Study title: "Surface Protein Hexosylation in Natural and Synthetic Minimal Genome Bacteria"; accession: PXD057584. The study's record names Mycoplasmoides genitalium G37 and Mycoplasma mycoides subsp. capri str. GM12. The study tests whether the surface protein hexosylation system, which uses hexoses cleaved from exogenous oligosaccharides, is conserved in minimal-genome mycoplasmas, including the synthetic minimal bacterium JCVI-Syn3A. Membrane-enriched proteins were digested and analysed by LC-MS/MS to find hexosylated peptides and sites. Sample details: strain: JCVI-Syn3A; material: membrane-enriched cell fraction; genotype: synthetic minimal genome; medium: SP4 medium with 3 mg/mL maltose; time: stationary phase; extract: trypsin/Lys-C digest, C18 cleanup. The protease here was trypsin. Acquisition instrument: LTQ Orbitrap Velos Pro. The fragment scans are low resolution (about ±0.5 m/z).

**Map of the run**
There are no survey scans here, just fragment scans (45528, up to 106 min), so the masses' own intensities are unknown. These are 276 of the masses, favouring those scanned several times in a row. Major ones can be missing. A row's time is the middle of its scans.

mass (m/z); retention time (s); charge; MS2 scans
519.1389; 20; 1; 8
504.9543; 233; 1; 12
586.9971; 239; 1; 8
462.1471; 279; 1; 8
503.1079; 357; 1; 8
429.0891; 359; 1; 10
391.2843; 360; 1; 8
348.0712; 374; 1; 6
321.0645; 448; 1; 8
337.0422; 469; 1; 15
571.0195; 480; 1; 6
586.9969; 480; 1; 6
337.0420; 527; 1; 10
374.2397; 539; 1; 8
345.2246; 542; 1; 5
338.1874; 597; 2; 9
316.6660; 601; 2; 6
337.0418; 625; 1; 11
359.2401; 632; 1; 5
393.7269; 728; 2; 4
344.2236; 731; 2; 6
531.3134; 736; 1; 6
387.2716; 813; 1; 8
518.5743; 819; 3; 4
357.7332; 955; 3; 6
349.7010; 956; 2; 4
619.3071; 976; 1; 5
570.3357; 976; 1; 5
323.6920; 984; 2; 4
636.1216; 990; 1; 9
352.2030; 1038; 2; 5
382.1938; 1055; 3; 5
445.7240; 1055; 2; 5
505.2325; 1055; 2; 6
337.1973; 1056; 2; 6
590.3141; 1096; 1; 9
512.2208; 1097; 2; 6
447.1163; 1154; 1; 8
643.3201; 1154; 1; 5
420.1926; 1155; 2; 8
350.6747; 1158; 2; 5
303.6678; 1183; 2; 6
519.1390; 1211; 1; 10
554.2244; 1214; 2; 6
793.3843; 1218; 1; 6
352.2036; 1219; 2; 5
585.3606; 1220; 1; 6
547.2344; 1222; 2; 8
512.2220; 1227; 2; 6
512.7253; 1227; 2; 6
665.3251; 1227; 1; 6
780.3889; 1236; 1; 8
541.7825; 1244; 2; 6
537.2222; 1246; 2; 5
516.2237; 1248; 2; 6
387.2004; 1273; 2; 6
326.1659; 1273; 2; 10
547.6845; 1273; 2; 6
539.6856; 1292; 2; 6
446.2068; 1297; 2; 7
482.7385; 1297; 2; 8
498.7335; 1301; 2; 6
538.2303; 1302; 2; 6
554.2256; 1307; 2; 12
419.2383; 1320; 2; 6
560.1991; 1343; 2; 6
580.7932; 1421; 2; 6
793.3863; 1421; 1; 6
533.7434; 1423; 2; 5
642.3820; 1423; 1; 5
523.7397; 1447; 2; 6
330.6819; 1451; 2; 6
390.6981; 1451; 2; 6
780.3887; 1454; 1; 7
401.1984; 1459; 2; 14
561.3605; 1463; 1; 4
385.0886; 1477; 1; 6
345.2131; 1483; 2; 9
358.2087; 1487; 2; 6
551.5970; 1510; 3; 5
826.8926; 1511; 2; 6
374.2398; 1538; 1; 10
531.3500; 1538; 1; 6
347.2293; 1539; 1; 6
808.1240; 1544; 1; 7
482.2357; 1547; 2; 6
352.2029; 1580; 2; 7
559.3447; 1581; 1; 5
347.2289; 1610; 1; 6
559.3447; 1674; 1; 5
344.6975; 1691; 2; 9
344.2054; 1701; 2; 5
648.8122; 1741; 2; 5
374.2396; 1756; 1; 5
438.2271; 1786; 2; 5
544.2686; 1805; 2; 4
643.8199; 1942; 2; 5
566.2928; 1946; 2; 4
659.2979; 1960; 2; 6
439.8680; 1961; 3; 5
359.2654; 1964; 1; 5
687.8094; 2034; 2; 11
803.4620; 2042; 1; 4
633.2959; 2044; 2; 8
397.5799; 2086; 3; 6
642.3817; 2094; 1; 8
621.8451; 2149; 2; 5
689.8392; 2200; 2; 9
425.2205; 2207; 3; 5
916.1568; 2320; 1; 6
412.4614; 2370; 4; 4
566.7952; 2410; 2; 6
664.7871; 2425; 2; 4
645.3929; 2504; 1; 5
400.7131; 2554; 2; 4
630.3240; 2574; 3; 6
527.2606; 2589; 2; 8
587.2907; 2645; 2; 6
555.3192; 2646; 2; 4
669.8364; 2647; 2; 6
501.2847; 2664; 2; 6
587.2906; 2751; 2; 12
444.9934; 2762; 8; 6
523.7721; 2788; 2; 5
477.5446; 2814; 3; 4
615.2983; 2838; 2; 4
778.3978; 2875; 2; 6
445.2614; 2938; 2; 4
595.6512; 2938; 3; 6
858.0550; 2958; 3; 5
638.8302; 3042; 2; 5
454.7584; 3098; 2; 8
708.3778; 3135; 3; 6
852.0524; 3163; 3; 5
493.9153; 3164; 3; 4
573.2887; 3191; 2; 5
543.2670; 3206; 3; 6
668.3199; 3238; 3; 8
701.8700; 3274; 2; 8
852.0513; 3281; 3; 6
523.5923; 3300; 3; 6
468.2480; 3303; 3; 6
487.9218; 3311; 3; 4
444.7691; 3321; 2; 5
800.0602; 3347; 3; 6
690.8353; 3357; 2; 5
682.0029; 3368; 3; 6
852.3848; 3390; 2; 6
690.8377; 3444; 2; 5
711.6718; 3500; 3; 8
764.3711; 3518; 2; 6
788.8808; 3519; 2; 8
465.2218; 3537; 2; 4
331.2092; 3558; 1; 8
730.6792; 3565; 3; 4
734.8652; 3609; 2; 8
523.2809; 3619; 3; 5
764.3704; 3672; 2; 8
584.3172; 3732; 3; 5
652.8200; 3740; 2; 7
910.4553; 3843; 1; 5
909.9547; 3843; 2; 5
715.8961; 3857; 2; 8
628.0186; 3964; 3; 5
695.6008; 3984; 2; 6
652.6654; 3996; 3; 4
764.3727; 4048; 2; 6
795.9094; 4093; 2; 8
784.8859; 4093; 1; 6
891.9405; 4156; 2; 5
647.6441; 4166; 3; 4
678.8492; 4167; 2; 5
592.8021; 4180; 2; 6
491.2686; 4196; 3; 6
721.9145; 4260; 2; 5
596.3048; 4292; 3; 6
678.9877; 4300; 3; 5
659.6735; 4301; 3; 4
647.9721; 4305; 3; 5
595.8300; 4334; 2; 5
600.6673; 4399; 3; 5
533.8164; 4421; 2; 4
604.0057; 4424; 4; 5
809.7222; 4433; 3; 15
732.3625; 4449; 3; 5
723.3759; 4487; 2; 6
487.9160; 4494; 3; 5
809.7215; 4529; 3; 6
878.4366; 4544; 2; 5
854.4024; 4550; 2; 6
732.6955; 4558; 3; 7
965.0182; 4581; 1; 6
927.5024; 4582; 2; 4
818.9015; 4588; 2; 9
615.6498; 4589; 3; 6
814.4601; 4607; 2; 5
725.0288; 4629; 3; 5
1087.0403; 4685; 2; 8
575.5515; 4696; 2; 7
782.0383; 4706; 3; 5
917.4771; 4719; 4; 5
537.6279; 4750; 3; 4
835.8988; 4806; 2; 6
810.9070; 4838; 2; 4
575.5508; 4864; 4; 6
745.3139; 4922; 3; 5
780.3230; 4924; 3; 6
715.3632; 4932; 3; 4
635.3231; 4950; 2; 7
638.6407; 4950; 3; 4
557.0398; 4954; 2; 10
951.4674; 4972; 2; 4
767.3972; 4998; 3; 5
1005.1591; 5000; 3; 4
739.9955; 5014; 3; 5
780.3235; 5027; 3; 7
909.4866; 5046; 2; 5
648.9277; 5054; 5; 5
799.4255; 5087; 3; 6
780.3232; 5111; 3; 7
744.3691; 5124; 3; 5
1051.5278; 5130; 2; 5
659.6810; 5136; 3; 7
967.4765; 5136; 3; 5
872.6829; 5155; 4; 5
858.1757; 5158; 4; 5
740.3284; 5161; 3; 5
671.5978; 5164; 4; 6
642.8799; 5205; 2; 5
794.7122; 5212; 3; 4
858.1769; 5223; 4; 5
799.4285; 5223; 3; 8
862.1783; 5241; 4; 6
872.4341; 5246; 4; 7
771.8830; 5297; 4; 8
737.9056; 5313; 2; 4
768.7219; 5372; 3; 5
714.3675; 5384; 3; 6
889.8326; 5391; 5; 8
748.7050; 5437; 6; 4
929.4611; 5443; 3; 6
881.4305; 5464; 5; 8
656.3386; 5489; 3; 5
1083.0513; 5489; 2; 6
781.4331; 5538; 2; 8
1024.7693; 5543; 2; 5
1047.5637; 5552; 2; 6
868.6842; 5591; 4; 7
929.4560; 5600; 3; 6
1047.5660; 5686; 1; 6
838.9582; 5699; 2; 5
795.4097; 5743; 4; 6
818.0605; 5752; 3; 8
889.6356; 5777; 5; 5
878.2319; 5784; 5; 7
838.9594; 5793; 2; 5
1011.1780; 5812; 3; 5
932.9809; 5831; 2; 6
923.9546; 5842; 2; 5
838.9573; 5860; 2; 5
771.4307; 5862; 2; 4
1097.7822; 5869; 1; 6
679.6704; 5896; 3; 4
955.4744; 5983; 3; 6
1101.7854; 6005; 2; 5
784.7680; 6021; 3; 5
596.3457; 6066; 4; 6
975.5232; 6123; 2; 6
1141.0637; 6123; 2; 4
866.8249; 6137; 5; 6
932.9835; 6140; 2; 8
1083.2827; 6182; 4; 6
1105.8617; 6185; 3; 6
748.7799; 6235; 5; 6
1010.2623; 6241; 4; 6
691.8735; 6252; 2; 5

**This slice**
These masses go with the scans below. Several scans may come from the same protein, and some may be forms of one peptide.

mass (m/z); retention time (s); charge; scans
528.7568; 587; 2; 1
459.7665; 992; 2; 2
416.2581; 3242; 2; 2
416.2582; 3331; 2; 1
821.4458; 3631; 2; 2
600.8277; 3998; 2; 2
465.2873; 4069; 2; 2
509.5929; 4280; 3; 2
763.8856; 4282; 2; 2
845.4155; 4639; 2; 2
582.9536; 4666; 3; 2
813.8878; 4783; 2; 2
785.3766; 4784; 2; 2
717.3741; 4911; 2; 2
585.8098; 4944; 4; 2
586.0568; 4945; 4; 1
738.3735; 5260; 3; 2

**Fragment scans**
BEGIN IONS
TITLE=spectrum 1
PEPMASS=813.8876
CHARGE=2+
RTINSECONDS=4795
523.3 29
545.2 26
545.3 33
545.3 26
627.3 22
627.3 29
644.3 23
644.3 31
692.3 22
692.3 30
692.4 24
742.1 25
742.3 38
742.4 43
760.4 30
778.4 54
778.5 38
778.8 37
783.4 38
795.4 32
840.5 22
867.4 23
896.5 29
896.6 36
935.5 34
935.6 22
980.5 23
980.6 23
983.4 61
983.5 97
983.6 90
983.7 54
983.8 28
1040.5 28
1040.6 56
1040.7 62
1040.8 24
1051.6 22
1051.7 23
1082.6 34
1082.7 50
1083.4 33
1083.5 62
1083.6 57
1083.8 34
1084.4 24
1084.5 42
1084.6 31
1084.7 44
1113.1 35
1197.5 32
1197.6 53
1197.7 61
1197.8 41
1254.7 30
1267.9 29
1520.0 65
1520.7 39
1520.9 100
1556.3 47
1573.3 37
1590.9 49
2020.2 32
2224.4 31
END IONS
ID: SGD(+57.02)IDVSIC(+57.02)EYIAK (prob. 0.15); else (+57.02)-SGDIDVSIC(+57.02)EYIAK (prob. 0.10); else SGDID(+57.02)VSIC(+57.02)EYIAK (prob. 0.05); else anything else (prob. 0.70)
The doubt is over which residue is modified.
Source protein: Acetate kinase (ackA, Q6MTX5, Mycoplasma mycoides), if the peptide is right
Ions assigned for the leading candidate:
545.3  b5
627.3  b6-NH3
644.3  b6
742.3  y12++
783.4  y6
896.6  y7
983.5  y8
1082.7  y9
1197.7  y10

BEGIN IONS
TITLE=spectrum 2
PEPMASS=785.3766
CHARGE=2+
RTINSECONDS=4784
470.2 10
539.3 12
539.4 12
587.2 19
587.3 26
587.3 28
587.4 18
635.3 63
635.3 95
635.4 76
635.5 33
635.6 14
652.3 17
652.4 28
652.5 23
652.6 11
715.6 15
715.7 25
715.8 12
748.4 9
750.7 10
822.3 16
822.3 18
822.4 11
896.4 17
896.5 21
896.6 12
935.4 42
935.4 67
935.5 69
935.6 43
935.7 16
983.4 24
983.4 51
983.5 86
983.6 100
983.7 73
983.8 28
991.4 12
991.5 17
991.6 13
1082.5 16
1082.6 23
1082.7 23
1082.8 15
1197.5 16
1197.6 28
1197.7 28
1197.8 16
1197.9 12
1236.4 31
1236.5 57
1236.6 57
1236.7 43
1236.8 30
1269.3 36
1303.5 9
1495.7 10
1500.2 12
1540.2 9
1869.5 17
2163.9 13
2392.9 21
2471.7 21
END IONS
ID: SGDIDVSIC(+57.02)EYIAK (prob. 0.90)
Source protein: Acetate kinase (ackA, Q6MTX5, Mycoplasma mycoides)
Ions assigned:
470.2  b5-H2O
587.3  b6
896.5  y7
983.6  y8
1082.6  y9
1197.7  y10

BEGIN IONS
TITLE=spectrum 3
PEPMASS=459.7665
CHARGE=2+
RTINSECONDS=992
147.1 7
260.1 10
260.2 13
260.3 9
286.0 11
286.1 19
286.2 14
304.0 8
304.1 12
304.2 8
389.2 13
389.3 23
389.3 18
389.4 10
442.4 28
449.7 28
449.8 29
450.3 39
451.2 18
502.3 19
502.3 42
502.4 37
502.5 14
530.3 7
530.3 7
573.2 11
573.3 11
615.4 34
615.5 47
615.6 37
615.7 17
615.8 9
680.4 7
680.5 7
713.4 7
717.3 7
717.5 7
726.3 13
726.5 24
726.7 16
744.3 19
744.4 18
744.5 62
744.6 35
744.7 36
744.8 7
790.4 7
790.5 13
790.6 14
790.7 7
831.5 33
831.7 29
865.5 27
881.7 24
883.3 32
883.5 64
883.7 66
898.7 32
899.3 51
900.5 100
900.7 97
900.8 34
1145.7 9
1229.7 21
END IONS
ID: SSEILNKK (prob. 0.90)
Source protein: Acetate kinase (ackA, Q6MTX5, Mycoplasma mycoides)
Ions assigned:
286.1  b3-H2O
304.1  b3
389.3  y3
502.3  y4
530.3  b5
615.5  y5
726.5  y6-H2O
744.5  y6
831.5  y7

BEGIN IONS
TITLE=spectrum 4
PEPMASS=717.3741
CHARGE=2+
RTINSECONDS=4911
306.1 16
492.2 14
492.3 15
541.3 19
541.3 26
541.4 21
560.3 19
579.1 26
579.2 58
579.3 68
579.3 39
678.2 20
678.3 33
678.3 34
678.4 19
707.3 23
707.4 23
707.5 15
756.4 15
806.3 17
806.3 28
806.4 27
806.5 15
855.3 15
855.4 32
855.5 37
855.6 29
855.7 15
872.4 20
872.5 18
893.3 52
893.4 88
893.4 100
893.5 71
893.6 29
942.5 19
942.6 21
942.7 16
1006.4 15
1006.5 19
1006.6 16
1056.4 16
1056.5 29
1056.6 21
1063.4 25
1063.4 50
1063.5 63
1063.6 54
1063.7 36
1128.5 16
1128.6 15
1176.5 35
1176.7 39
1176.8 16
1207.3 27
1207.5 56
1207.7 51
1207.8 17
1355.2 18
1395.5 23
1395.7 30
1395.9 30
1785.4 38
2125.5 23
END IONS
ID: SGLLGLSQVSADMR (prob. 0.99)
Source protein: Acetate kinase (ackA, Q6MTX5, Mycoplasma mycoides)
Ions assigned:
306.1  y2
492.3  y4
541.3  b6
579.3  y5
678.3  y6
756.4  b8
806.3  y7
855.5  b9
893.4  y8
942.6  b10
1006.5  y9
1063.5  y10
1128.5  b12
1176.7  y11

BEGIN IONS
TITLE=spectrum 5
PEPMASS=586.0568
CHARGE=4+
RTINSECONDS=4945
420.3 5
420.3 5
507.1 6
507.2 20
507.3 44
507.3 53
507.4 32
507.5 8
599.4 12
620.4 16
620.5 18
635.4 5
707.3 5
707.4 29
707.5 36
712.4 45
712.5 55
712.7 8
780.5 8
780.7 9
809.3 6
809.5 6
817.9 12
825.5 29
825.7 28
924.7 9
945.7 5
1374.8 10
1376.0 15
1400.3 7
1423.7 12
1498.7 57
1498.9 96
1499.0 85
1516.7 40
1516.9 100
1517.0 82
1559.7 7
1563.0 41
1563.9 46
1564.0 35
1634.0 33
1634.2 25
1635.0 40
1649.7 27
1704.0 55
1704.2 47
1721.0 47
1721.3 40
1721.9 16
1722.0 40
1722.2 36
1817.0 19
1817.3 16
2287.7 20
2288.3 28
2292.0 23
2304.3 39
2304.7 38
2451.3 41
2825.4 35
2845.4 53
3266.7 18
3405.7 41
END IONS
ID: KENLNLIVC(+57.02)HLGN(+0.98)GASISC(+57.02)IK (prob. 0.80); else anything else (prob. 0.20)
Source protein: Acetate kinase (ackA, Q6MTX5, Mycoplasma mycoides), if the peptide is right
Ions assigned:
420.3  y3
507.3  y4
599.4  b5
620.5  y5
707.5  y6
712.5  b6
817.9  b15++
825.5  b7
924.7  b8
1374.8  b12-NH3
1516.9  y14
1563.9  b14
1635.0  b15
1817.0  b17-H2O

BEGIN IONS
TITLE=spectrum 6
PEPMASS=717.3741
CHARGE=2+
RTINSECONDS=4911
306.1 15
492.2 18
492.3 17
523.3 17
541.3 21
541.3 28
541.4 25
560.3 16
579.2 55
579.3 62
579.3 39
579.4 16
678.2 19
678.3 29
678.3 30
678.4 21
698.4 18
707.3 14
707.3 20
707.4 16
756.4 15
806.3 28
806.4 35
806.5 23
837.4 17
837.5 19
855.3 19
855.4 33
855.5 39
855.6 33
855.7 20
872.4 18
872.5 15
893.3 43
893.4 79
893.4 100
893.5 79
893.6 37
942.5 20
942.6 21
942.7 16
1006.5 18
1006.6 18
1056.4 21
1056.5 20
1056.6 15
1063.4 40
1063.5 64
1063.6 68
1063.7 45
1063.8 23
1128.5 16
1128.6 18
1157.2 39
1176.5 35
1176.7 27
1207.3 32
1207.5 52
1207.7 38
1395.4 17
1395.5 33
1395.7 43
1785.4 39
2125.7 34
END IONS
Same precursor as scan 4 and at about the same time. Recurring here: that scan's y4, y5, y6, y7, y8, y9, y10 and y11.
ID: SGLLGLSQVSADMR (prob. 0.99)
Source protein: Acetate kinase (ackA, Q6MTX5, Mycoplasma mycoides)
Ions assigned:
306.1  y2
492.2  y4
523.3  b6-H2O
541.3  b6
579.3  y5
678.3  y6
756.4  b8
806.4  y7
837.5  b9-H2O
855.5  b9
893.4  y8
942.6  b10
1006.5  y9
1063.6  y10
1128.6  b12
1176.5  y11

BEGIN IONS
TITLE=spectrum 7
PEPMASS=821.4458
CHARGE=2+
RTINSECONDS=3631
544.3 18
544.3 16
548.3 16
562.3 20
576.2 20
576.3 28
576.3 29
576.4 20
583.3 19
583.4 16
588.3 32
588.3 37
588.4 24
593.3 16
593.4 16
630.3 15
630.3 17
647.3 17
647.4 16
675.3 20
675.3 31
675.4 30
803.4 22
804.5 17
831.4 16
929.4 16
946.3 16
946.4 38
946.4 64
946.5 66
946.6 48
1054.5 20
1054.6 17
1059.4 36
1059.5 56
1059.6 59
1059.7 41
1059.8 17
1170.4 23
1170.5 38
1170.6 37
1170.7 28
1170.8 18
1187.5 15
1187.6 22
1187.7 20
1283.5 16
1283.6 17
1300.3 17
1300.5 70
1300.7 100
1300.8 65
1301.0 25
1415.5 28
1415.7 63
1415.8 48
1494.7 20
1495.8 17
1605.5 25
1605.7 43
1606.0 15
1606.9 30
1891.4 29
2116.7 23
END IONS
ID: LLN(+0.98)LQIDQDKNQAK (prob. 0.98)
Source protein: Acetate kinase (ackA, Q6MTX5, Mycoplasma mycoides)
Ions assigned:
583.3  b5
588.3  y5
831.4  y7
929.4  y8-NH3
946.5  y8
1054.5  b9
1059.6  y9
1187.6  y10
1283.6  y11-NH3
1300.7  y11
1415.7  y12

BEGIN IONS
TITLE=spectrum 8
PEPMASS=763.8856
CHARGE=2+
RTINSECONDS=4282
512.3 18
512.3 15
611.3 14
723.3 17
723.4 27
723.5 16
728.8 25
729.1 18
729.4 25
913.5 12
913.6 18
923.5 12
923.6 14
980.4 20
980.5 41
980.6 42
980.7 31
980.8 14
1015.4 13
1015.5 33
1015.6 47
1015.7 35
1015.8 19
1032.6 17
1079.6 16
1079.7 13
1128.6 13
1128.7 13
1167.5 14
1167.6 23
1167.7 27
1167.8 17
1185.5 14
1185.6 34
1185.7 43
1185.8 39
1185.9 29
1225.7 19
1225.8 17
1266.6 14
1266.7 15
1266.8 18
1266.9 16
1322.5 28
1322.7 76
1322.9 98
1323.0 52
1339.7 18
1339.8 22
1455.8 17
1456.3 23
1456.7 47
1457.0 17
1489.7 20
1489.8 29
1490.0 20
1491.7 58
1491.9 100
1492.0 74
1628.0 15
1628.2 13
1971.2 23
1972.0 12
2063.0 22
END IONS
ID: GFHGISYEYIVNK (prob. 0.70); else anything else (prob. 0.30)
Source protein: Acetate kinase (ackA, Q6MTX5, Mycoplasma mycoides), if the peptide is right
Ions assigned:
512.3  b5
1015.6  y8
1128.6  y9
1167.7  b10
1185.7  y10
1266.8  b11
1322.9  y11

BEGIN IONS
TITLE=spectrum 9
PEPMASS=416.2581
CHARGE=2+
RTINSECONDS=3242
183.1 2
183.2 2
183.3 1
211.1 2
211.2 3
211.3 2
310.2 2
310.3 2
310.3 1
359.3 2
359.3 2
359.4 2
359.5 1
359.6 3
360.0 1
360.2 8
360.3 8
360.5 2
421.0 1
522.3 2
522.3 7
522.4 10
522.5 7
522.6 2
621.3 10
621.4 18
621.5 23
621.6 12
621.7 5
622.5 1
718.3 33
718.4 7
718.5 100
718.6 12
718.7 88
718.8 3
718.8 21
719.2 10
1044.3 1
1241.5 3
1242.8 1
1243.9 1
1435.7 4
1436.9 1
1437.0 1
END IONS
ID: IPVYAIR (prob. 0.90)
Source protein: Acetate kinase (ackA, Q6MTX5, Mycoplasma mycoides)
Ions assigned:
183.2  a2
211.2  b2
310.3  b3
359.6  y3
360.2  y6++
522.4  y4
621.5  y5
718.5  y6

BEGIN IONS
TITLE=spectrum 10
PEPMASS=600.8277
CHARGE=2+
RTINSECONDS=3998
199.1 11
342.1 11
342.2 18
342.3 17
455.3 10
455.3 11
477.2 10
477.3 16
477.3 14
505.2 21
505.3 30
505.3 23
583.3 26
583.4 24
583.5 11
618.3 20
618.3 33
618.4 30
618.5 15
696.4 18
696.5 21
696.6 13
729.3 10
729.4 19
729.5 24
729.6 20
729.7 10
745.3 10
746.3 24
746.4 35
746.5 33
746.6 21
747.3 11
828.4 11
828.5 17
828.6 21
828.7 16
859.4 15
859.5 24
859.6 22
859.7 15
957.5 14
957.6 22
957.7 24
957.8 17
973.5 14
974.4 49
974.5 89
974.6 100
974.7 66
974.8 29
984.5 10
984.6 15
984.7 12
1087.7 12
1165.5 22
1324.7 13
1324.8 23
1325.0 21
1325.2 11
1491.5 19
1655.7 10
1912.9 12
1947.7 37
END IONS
Relative to scan 7, the neutral mass is about 441.24 Da lighter. Recurring here: that scan's b5. Moved by the same mass: that scan's y8 to 505.3 (y4 here), y9 to 618.3 (y5 here), y10 to 746.4 (y6 here), y11 to 859.5 (y7 here), y12 to 974.6 (y8 here).
ID: LLN(+0.98)LQIDQDK (prob. 0.99)
Source protein: Acetate kinase (ackA, Q6MTX5, Mycoplasma mycoides)
Ions assigned:
199.1  a2
342.2  b3
455.3  b4
505.3  y4
583.3  b5
618.3  y5
696.5  b6
729.4  y6-NH3
746.4  y6
859.5  y7
957.6  y8-NH3
974.6  y8
1087.7  y9

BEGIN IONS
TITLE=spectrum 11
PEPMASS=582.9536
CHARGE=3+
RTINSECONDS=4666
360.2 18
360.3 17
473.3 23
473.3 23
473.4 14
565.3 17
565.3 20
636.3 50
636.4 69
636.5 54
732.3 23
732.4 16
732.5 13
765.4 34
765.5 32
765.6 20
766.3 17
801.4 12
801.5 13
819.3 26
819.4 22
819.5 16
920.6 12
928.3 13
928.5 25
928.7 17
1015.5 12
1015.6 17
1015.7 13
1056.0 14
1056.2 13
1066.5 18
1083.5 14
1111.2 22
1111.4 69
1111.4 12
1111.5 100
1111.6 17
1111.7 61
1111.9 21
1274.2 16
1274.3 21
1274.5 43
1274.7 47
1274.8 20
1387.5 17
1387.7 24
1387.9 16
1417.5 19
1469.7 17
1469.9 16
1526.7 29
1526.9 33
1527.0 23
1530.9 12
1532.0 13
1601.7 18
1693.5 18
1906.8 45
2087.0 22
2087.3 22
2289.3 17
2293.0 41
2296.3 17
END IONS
ID: (+57.02)-YGFHGISYEYIVNK (prob. 0.65); else YGFH(+57.02)GISYEYIVNK (prob. 0.20); else anything else (prob. 0.15)
The doubt is over which residue is modified.
Source protein: Acetate kinase (ackA, Q6MTX5, Mycoplasma mycoides)
Ions assigned for the leading candidate:
360.2  y3
473.3  y4
565.3  y9++
636.4  y5
732.3  b6
765.4  y6
819.3  b7
928.5  y7
1015.6  y8
1111.5  b9
1274.7  b10
1387.7  b11
1469.7  y12
1526.9  y13

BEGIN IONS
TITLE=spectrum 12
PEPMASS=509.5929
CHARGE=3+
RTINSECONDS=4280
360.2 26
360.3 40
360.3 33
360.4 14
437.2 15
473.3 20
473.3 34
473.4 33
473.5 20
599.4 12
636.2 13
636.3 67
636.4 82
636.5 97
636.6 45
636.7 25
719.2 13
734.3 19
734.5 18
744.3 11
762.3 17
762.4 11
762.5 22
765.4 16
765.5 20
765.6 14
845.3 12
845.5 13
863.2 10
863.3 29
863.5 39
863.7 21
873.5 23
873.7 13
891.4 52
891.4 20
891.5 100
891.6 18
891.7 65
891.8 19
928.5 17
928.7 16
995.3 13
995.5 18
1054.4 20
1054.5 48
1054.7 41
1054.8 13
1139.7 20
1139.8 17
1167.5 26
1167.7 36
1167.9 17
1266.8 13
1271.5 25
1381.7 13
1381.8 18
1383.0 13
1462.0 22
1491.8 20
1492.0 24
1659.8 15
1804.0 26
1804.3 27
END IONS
ID: GFHGISYEYIVNK (prob. 0.99)
Source protein: Acetate kinase (ackA, Q6MTX5, Mycoplasma mycoides)
Ions assigned:
360.3  y3
473.3  y4
599.4  b6
636.5  y5
762.5  b7
765.5  y6
873.5  b8-H2O
891.5  b8
928.5  y7
1054.5  b9
1167.7  b10
1266.8  b11

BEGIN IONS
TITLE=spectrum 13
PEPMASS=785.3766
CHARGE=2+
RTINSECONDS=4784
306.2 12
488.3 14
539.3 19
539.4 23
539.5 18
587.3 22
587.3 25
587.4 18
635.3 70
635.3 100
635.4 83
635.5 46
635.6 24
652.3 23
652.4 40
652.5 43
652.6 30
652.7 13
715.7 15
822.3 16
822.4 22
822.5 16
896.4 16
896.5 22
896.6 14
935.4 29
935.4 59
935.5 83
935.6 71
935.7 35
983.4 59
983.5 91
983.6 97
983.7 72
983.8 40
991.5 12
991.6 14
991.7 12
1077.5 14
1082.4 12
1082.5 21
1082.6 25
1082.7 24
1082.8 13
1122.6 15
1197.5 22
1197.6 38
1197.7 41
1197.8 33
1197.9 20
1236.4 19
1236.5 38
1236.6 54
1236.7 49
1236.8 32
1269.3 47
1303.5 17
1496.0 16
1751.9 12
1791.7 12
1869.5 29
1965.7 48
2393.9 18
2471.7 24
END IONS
The same precursor as scan 2 and at about the same time. Shared peaks include that scan's b6, y7, y8, y9 and y10.
ID: SGDIDVSIC(+57.02)EYIAK (prob. 0.90)
Source protein: Acetate kinase (ackA, Q6MTX5, Mycoplasma mycoides)
Ions assigned:
488.3  b5
587.3  b6
896.5  y7
983.6  y8
1082.6  y9
1197.7  y10

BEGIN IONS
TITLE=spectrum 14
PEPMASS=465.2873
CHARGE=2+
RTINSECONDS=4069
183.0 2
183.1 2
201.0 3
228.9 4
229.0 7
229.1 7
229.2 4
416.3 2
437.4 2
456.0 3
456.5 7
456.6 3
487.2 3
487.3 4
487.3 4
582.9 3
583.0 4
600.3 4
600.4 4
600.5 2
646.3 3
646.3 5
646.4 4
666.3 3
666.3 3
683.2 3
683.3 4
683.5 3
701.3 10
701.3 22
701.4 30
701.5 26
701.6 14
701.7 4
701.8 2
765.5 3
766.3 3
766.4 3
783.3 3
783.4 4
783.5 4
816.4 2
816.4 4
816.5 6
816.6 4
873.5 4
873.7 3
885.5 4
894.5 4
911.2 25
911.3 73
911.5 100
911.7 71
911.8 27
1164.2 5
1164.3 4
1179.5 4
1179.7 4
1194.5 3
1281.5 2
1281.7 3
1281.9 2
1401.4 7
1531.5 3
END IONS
ID: LDTLNLIK (prob. 0.90)
Source protein: Acetate kinase (ackA, Q6MTX5, Mycoplasma mycoides)
Ions assigned:
201.0  a2
229.1  b2
487.3  y4
600.4  y5
683.3  y6-H2O
701.4  y6
765.5  b7-H2O
766.4  b7-NH3
783.4  b7
816.5  y7

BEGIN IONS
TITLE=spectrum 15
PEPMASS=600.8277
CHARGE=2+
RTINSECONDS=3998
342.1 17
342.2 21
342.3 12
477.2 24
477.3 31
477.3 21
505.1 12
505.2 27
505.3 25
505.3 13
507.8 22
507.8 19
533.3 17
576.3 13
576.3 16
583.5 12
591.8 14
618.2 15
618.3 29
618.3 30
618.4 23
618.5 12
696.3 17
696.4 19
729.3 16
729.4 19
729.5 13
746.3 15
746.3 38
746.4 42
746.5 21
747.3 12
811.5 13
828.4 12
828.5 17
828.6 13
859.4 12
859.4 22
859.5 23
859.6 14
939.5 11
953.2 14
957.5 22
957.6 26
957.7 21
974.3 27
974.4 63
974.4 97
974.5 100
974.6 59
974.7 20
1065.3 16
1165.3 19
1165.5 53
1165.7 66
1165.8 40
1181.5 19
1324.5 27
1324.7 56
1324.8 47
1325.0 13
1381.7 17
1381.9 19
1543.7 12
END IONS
The same precursor as scan 10 and at about the same time. Shared peaks include scan 10's b3, b5, b6, y4, y5, y6, y7 and y8.
ID: LLN(+0.98)LQIDQDK (prob. 0.99)
Source protein: Acetate kinase (ackA, Q6MTX5, Mycoplasma mycoides)
Ions assigned:
342.2  b3
505.2  y4
583.5  b5
591.8  prec-H2O++
618.3  y5
696.4  b6
729.4  y6-NH3
746.4  y6
811.5  b7
859.5  y7
939.5  b8
957.5  y8-NH3
974.5  y8

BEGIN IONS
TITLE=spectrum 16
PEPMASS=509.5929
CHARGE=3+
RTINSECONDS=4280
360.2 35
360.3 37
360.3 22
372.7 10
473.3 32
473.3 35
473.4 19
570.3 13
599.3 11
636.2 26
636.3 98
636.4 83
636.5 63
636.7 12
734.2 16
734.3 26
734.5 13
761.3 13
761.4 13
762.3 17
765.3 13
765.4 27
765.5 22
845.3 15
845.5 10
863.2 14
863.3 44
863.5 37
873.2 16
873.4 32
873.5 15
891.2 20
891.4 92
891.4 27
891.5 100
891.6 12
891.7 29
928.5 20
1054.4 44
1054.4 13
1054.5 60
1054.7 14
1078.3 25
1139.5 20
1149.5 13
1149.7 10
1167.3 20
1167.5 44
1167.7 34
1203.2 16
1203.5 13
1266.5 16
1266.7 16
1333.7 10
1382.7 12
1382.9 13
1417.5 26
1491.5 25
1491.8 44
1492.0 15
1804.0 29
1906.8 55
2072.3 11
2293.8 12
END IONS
Same precursor as scan 12 and at about the same time. Shared peaks include that scan's b9, b10, b11, y3, y4, y5, y6 and y7.
ID: GFHGISYEYIVNK (prob. 0.99)
Source protein: Acetate kinase (ackA, Q6MTX5, Mycoplasma mycoides)
Ions assigned:
360.3  y3
372.7  b7-H2O++
473.3  y4
599.3  b6
636.3  y5
762.3  b7
765.4  y6
873.5  b8-H2O
891.5  b8
928.5  y7
1054.5  b9
1149.5  b10-H2O
1167.5  b10
1266.7  b11

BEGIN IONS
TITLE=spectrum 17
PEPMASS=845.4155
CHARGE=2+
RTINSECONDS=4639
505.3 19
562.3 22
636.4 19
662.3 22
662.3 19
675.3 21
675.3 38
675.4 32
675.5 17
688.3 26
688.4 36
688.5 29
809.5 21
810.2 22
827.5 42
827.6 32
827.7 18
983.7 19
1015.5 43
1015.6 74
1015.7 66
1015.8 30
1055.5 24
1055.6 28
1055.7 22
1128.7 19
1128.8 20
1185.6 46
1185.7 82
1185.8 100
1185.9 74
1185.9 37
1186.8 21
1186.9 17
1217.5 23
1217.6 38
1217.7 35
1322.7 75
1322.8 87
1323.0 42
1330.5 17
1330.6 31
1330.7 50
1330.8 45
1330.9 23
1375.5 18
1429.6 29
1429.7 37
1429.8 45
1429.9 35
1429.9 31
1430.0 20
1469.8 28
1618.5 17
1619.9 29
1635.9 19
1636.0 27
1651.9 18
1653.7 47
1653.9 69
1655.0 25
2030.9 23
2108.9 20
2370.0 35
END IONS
Relative to scan 12, the neutral mass is about 163.06 Da heavier. Recurring here: that scan's y5. Moved by the same mass: that scan's b9 to 1217.6 (b10 here), b10 to 1330.7 (b11 here), b11 to 1429.8 (b12 here).
ID: YGFHGISYEYIVNK (prob. 0.90)
Source protein: Acetate kinase (ackA, Q6MTX5, Mycoplasma mycoides)
Ions assigned:
505.3  b4
562.3  b5
636.4  y5
662.3  y11++
675.3  b6
1015.6  y8
1128.8  y9
1185.8  y10
1217.6  b10
1322.8  y11
1330.7  b11
1429.8  b12
1469.8  y12

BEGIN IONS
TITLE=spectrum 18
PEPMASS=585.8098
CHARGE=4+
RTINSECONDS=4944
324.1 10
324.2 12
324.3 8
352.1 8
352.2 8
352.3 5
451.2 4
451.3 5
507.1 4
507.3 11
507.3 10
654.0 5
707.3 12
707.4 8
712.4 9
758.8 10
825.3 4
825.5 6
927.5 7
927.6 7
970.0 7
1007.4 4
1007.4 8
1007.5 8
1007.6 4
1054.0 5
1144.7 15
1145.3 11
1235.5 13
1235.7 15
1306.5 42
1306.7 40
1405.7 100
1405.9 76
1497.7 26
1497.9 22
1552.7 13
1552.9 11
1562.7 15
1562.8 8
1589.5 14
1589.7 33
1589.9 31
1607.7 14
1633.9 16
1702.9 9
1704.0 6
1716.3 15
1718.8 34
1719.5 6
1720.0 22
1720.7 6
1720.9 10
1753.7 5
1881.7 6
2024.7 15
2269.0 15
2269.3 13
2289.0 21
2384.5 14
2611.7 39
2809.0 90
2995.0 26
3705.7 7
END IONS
ID: KENLNLIVC(+57.02)HLGNGASISC(+57.02)IK (prob. 0.90)
Source protein: Acetate kinase (ackA, Q6MTX5, Mycoplasma mycoides)
Ions assigned:
507.3  y4
707.3  y6
712.4  b6
758.8  y14++
825.5  b7
1497.7  y14-H2O
1562.7  b14
1633.9  b15
1702.9  b16-H2O
1704.0  b16-H2O isotope

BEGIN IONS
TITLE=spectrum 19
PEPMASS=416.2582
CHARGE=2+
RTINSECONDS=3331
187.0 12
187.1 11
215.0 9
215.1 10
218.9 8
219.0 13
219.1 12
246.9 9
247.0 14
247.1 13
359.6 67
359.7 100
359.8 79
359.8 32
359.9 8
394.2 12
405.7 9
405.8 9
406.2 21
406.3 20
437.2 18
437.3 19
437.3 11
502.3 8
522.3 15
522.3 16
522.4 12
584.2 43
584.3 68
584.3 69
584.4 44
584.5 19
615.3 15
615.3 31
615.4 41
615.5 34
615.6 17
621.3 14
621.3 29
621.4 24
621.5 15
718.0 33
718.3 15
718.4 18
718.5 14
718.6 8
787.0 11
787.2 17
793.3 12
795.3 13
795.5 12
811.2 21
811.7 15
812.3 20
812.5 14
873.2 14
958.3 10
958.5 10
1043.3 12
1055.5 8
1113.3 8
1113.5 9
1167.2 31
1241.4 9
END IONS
The same precursor as scan 9. Shared peaks include scan 9's y4, y5 and y6.
ID: IPVYAIR (prob. 0.90)
Source protein: Acetate kinase (ackA, Q6MTX5, Mycoplasma mycoides)
Ions assigned:
359.7  y6++
522.3  y4
621.3  y5
718.4  y6

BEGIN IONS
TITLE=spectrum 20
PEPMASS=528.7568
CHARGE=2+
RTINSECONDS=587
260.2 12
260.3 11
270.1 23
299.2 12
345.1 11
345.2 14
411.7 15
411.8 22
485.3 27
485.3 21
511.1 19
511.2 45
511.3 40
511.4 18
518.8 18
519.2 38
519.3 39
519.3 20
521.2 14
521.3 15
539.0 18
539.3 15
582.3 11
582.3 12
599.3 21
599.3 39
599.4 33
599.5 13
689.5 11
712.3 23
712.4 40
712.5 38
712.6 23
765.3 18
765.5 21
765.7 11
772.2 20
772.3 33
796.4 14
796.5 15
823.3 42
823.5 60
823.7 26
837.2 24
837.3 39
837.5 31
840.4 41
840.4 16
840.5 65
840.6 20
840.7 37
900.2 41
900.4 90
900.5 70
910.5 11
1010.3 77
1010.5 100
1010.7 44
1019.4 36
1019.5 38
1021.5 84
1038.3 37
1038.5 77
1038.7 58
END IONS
ID: SEQLNSHNK (prob. 0.90)
Source protein: Uncharacterized protein (TS59_0716, A0AAE2JTR4, Mycoplasma mycoides)
Ions assigned:
345.2  b3
485.3  y4
582.3  y5-NH3
599.3  y5
712.4  y6
796.5  b7
840.5  y7
910.5  b8

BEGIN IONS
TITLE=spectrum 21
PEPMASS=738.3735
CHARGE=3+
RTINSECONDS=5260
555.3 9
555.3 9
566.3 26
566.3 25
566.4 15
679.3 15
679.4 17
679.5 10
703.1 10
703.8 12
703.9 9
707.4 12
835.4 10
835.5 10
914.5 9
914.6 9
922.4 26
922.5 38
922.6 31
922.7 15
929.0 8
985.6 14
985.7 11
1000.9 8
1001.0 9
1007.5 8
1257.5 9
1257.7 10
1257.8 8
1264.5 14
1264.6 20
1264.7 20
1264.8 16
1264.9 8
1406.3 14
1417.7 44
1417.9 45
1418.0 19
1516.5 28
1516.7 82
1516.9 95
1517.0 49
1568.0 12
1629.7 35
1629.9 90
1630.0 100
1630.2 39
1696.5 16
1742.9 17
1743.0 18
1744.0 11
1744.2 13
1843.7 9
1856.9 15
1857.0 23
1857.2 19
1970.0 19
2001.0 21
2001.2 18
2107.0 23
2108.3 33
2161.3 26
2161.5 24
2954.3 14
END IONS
ID: ENLNLIVC(+57.02)HLGN(+0.98)GASISC(+57.02)IK (prob. 0.90)
Source protein: Acetate kinase (ackA, Q6MTX5, Mycoplasma mycoides)
Ions assigned:
566.3  b5-H2O
679.4  b6-H2O
707.4  y6
835.5  y8
929.0  y17++
985.6  y18++
1007.5  y10
1257.7  y12
1417.9  y13
1516.9  y14
1630.0  y15
1743.0  y16
1744.0  y16 isotope
1857.0  y17
1970.0  y18

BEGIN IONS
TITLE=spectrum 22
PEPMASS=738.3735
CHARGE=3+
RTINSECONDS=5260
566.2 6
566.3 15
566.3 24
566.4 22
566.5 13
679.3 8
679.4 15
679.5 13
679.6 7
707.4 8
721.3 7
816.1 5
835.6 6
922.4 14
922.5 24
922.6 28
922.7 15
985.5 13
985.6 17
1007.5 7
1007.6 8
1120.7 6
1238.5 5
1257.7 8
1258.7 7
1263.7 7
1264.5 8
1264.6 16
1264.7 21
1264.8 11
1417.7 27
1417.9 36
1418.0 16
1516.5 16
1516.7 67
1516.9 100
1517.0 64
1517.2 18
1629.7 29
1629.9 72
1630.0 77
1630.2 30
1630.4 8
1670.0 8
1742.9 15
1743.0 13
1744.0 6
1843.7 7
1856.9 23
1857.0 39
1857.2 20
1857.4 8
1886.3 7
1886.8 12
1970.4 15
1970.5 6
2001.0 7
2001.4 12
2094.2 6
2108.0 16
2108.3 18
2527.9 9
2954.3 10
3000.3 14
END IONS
Same precursor as scan 21 and at about the same time. Recurring here: scan 21's y12, y13, y14, y15, y16, y17, y18 and y18++.
ID: ENLNLIVC(+57.02)HLGN(+0.98)GASISC(+57.02)IK (prob. 0.95)
Source protein: Acetate kinase (ackA, Q6MTX5, Mycoplasma mycoides)
Ions assigned:
566.3  b5-H2O
679.4  b6-H2O
707.4  y6
835.6  y8
985.6  y18++
1007.6  y10
1120.7  y11
1257.7  y12
1258.7  y12 isotope
1263.7  b11
1417.9  y13
1516.9  y14
1630.0  y15
1742.9  y16
1857.0  y17
1970.4  y18

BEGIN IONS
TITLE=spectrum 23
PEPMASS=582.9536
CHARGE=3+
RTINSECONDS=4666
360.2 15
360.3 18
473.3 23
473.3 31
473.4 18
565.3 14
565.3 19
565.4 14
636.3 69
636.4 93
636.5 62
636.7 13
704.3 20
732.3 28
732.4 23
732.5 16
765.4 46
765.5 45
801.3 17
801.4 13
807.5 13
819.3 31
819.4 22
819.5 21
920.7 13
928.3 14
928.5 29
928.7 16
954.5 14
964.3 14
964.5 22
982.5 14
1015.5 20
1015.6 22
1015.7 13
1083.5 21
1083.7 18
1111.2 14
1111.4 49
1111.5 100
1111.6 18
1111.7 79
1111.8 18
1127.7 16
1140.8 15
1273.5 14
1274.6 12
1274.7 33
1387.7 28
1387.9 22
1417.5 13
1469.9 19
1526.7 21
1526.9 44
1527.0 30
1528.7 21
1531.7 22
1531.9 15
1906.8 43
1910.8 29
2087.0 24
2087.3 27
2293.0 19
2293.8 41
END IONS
Against scan 17, this peptide measures about 57.02 Da heavier. The peaks in common include scan 17's y5, y8 and y12. Shifted by that mass: that scan's b6 to 732.3, b10 to 1274.7, b11 to 1387.7.
ID: (+57.02)-YGFHGISYEYIVNK (prob. 0.65); else YGFH(+57.02)GISYEYIVNK (prob. 0.20); else anything else (prob. 0.15)
The doubt is over which residue is modified.
Source protein: Acetate kinase (ackA, Q6MTX5, Mycoplasma mycoides)
Ions assigned for the leading candidate:
360.3  y3
473.3  y4
565.3  y9++
636.4  y5
732.3  b6
765.4  y6
801.3  b13++ or b7-H2O
819.3  b7
928.5  y7
964.5  b8-H2O
982.5  b8
1015.6  y8
1111.5  b9
1274.7  b10
1387.7  b11
1469.9  y12
1526.9  y13

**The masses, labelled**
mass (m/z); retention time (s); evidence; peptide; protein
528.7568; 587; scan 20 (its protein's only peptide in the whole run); SEQLNSHNK; Uncharacterized protein (A0AAE2JTR4) (rests on one peptide)
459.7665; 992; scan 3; SSEILNKK; ackA
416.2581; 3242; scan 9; IPVYAIR; ackA
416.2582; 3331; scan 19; IPVYAIR; ackA
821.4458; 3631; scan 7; LLN(+0.98)LQIDQDKNQAK; ackA
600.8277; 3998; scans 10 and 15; LLN(+0.98)LQIDQDK; ackA
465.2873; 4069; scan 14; LDTLNLIK; ackA
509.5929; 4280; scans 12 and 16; GFHGISYEYIVNK; ackA
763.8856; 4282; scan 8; GFHGISYEYIVNK (uncertain); ackA, if the peptide is right
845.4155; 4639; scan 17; YGFHGISYEYIVNK; ackA
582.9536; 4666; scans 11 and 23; (+57.02)-YGFHGISYEYIVNK (site uncertain); ackA
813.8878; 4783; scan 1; SGD(+57.02)IDVSIC(+57.02)EYIAK (only a guess); ackA, if the peptide is right
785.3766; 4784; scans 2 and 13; SGDIDVSIC(+57.02)EYIAK; ackA
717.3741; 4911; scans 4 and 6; SGLLGLSQVSADMR; ackA
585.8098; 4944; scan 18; KENLNLIVC(+57.02)HLGNGASISC(+57.02)IK; ackA
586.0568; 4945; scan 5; KENLNLIVC(+57.02)HLGN(+0.98)GASISC(+57.02)IK (uncertain); ackA, if the peptide is right
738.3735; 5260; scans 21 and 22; ENLNLIVC(+57.02)HLGN(+0.98)GASISC(+57.02)IK; ackA

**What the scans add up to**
- Scans 2, 3, 4, 6, 7, 9, 10, 11, 12, 13, 14, 15, 16, 17, 18, 19, 21, 22 and 23: 11 peptides of Acetate kinase (ackA, Q6MTX5, Mycoplasma mycoides). These scans cover residues 172-214, 237-250, 267-280, 344-357, 371-377 and 386-393 of its 393 residues. Scans 1, 5 and 8 may belong here too.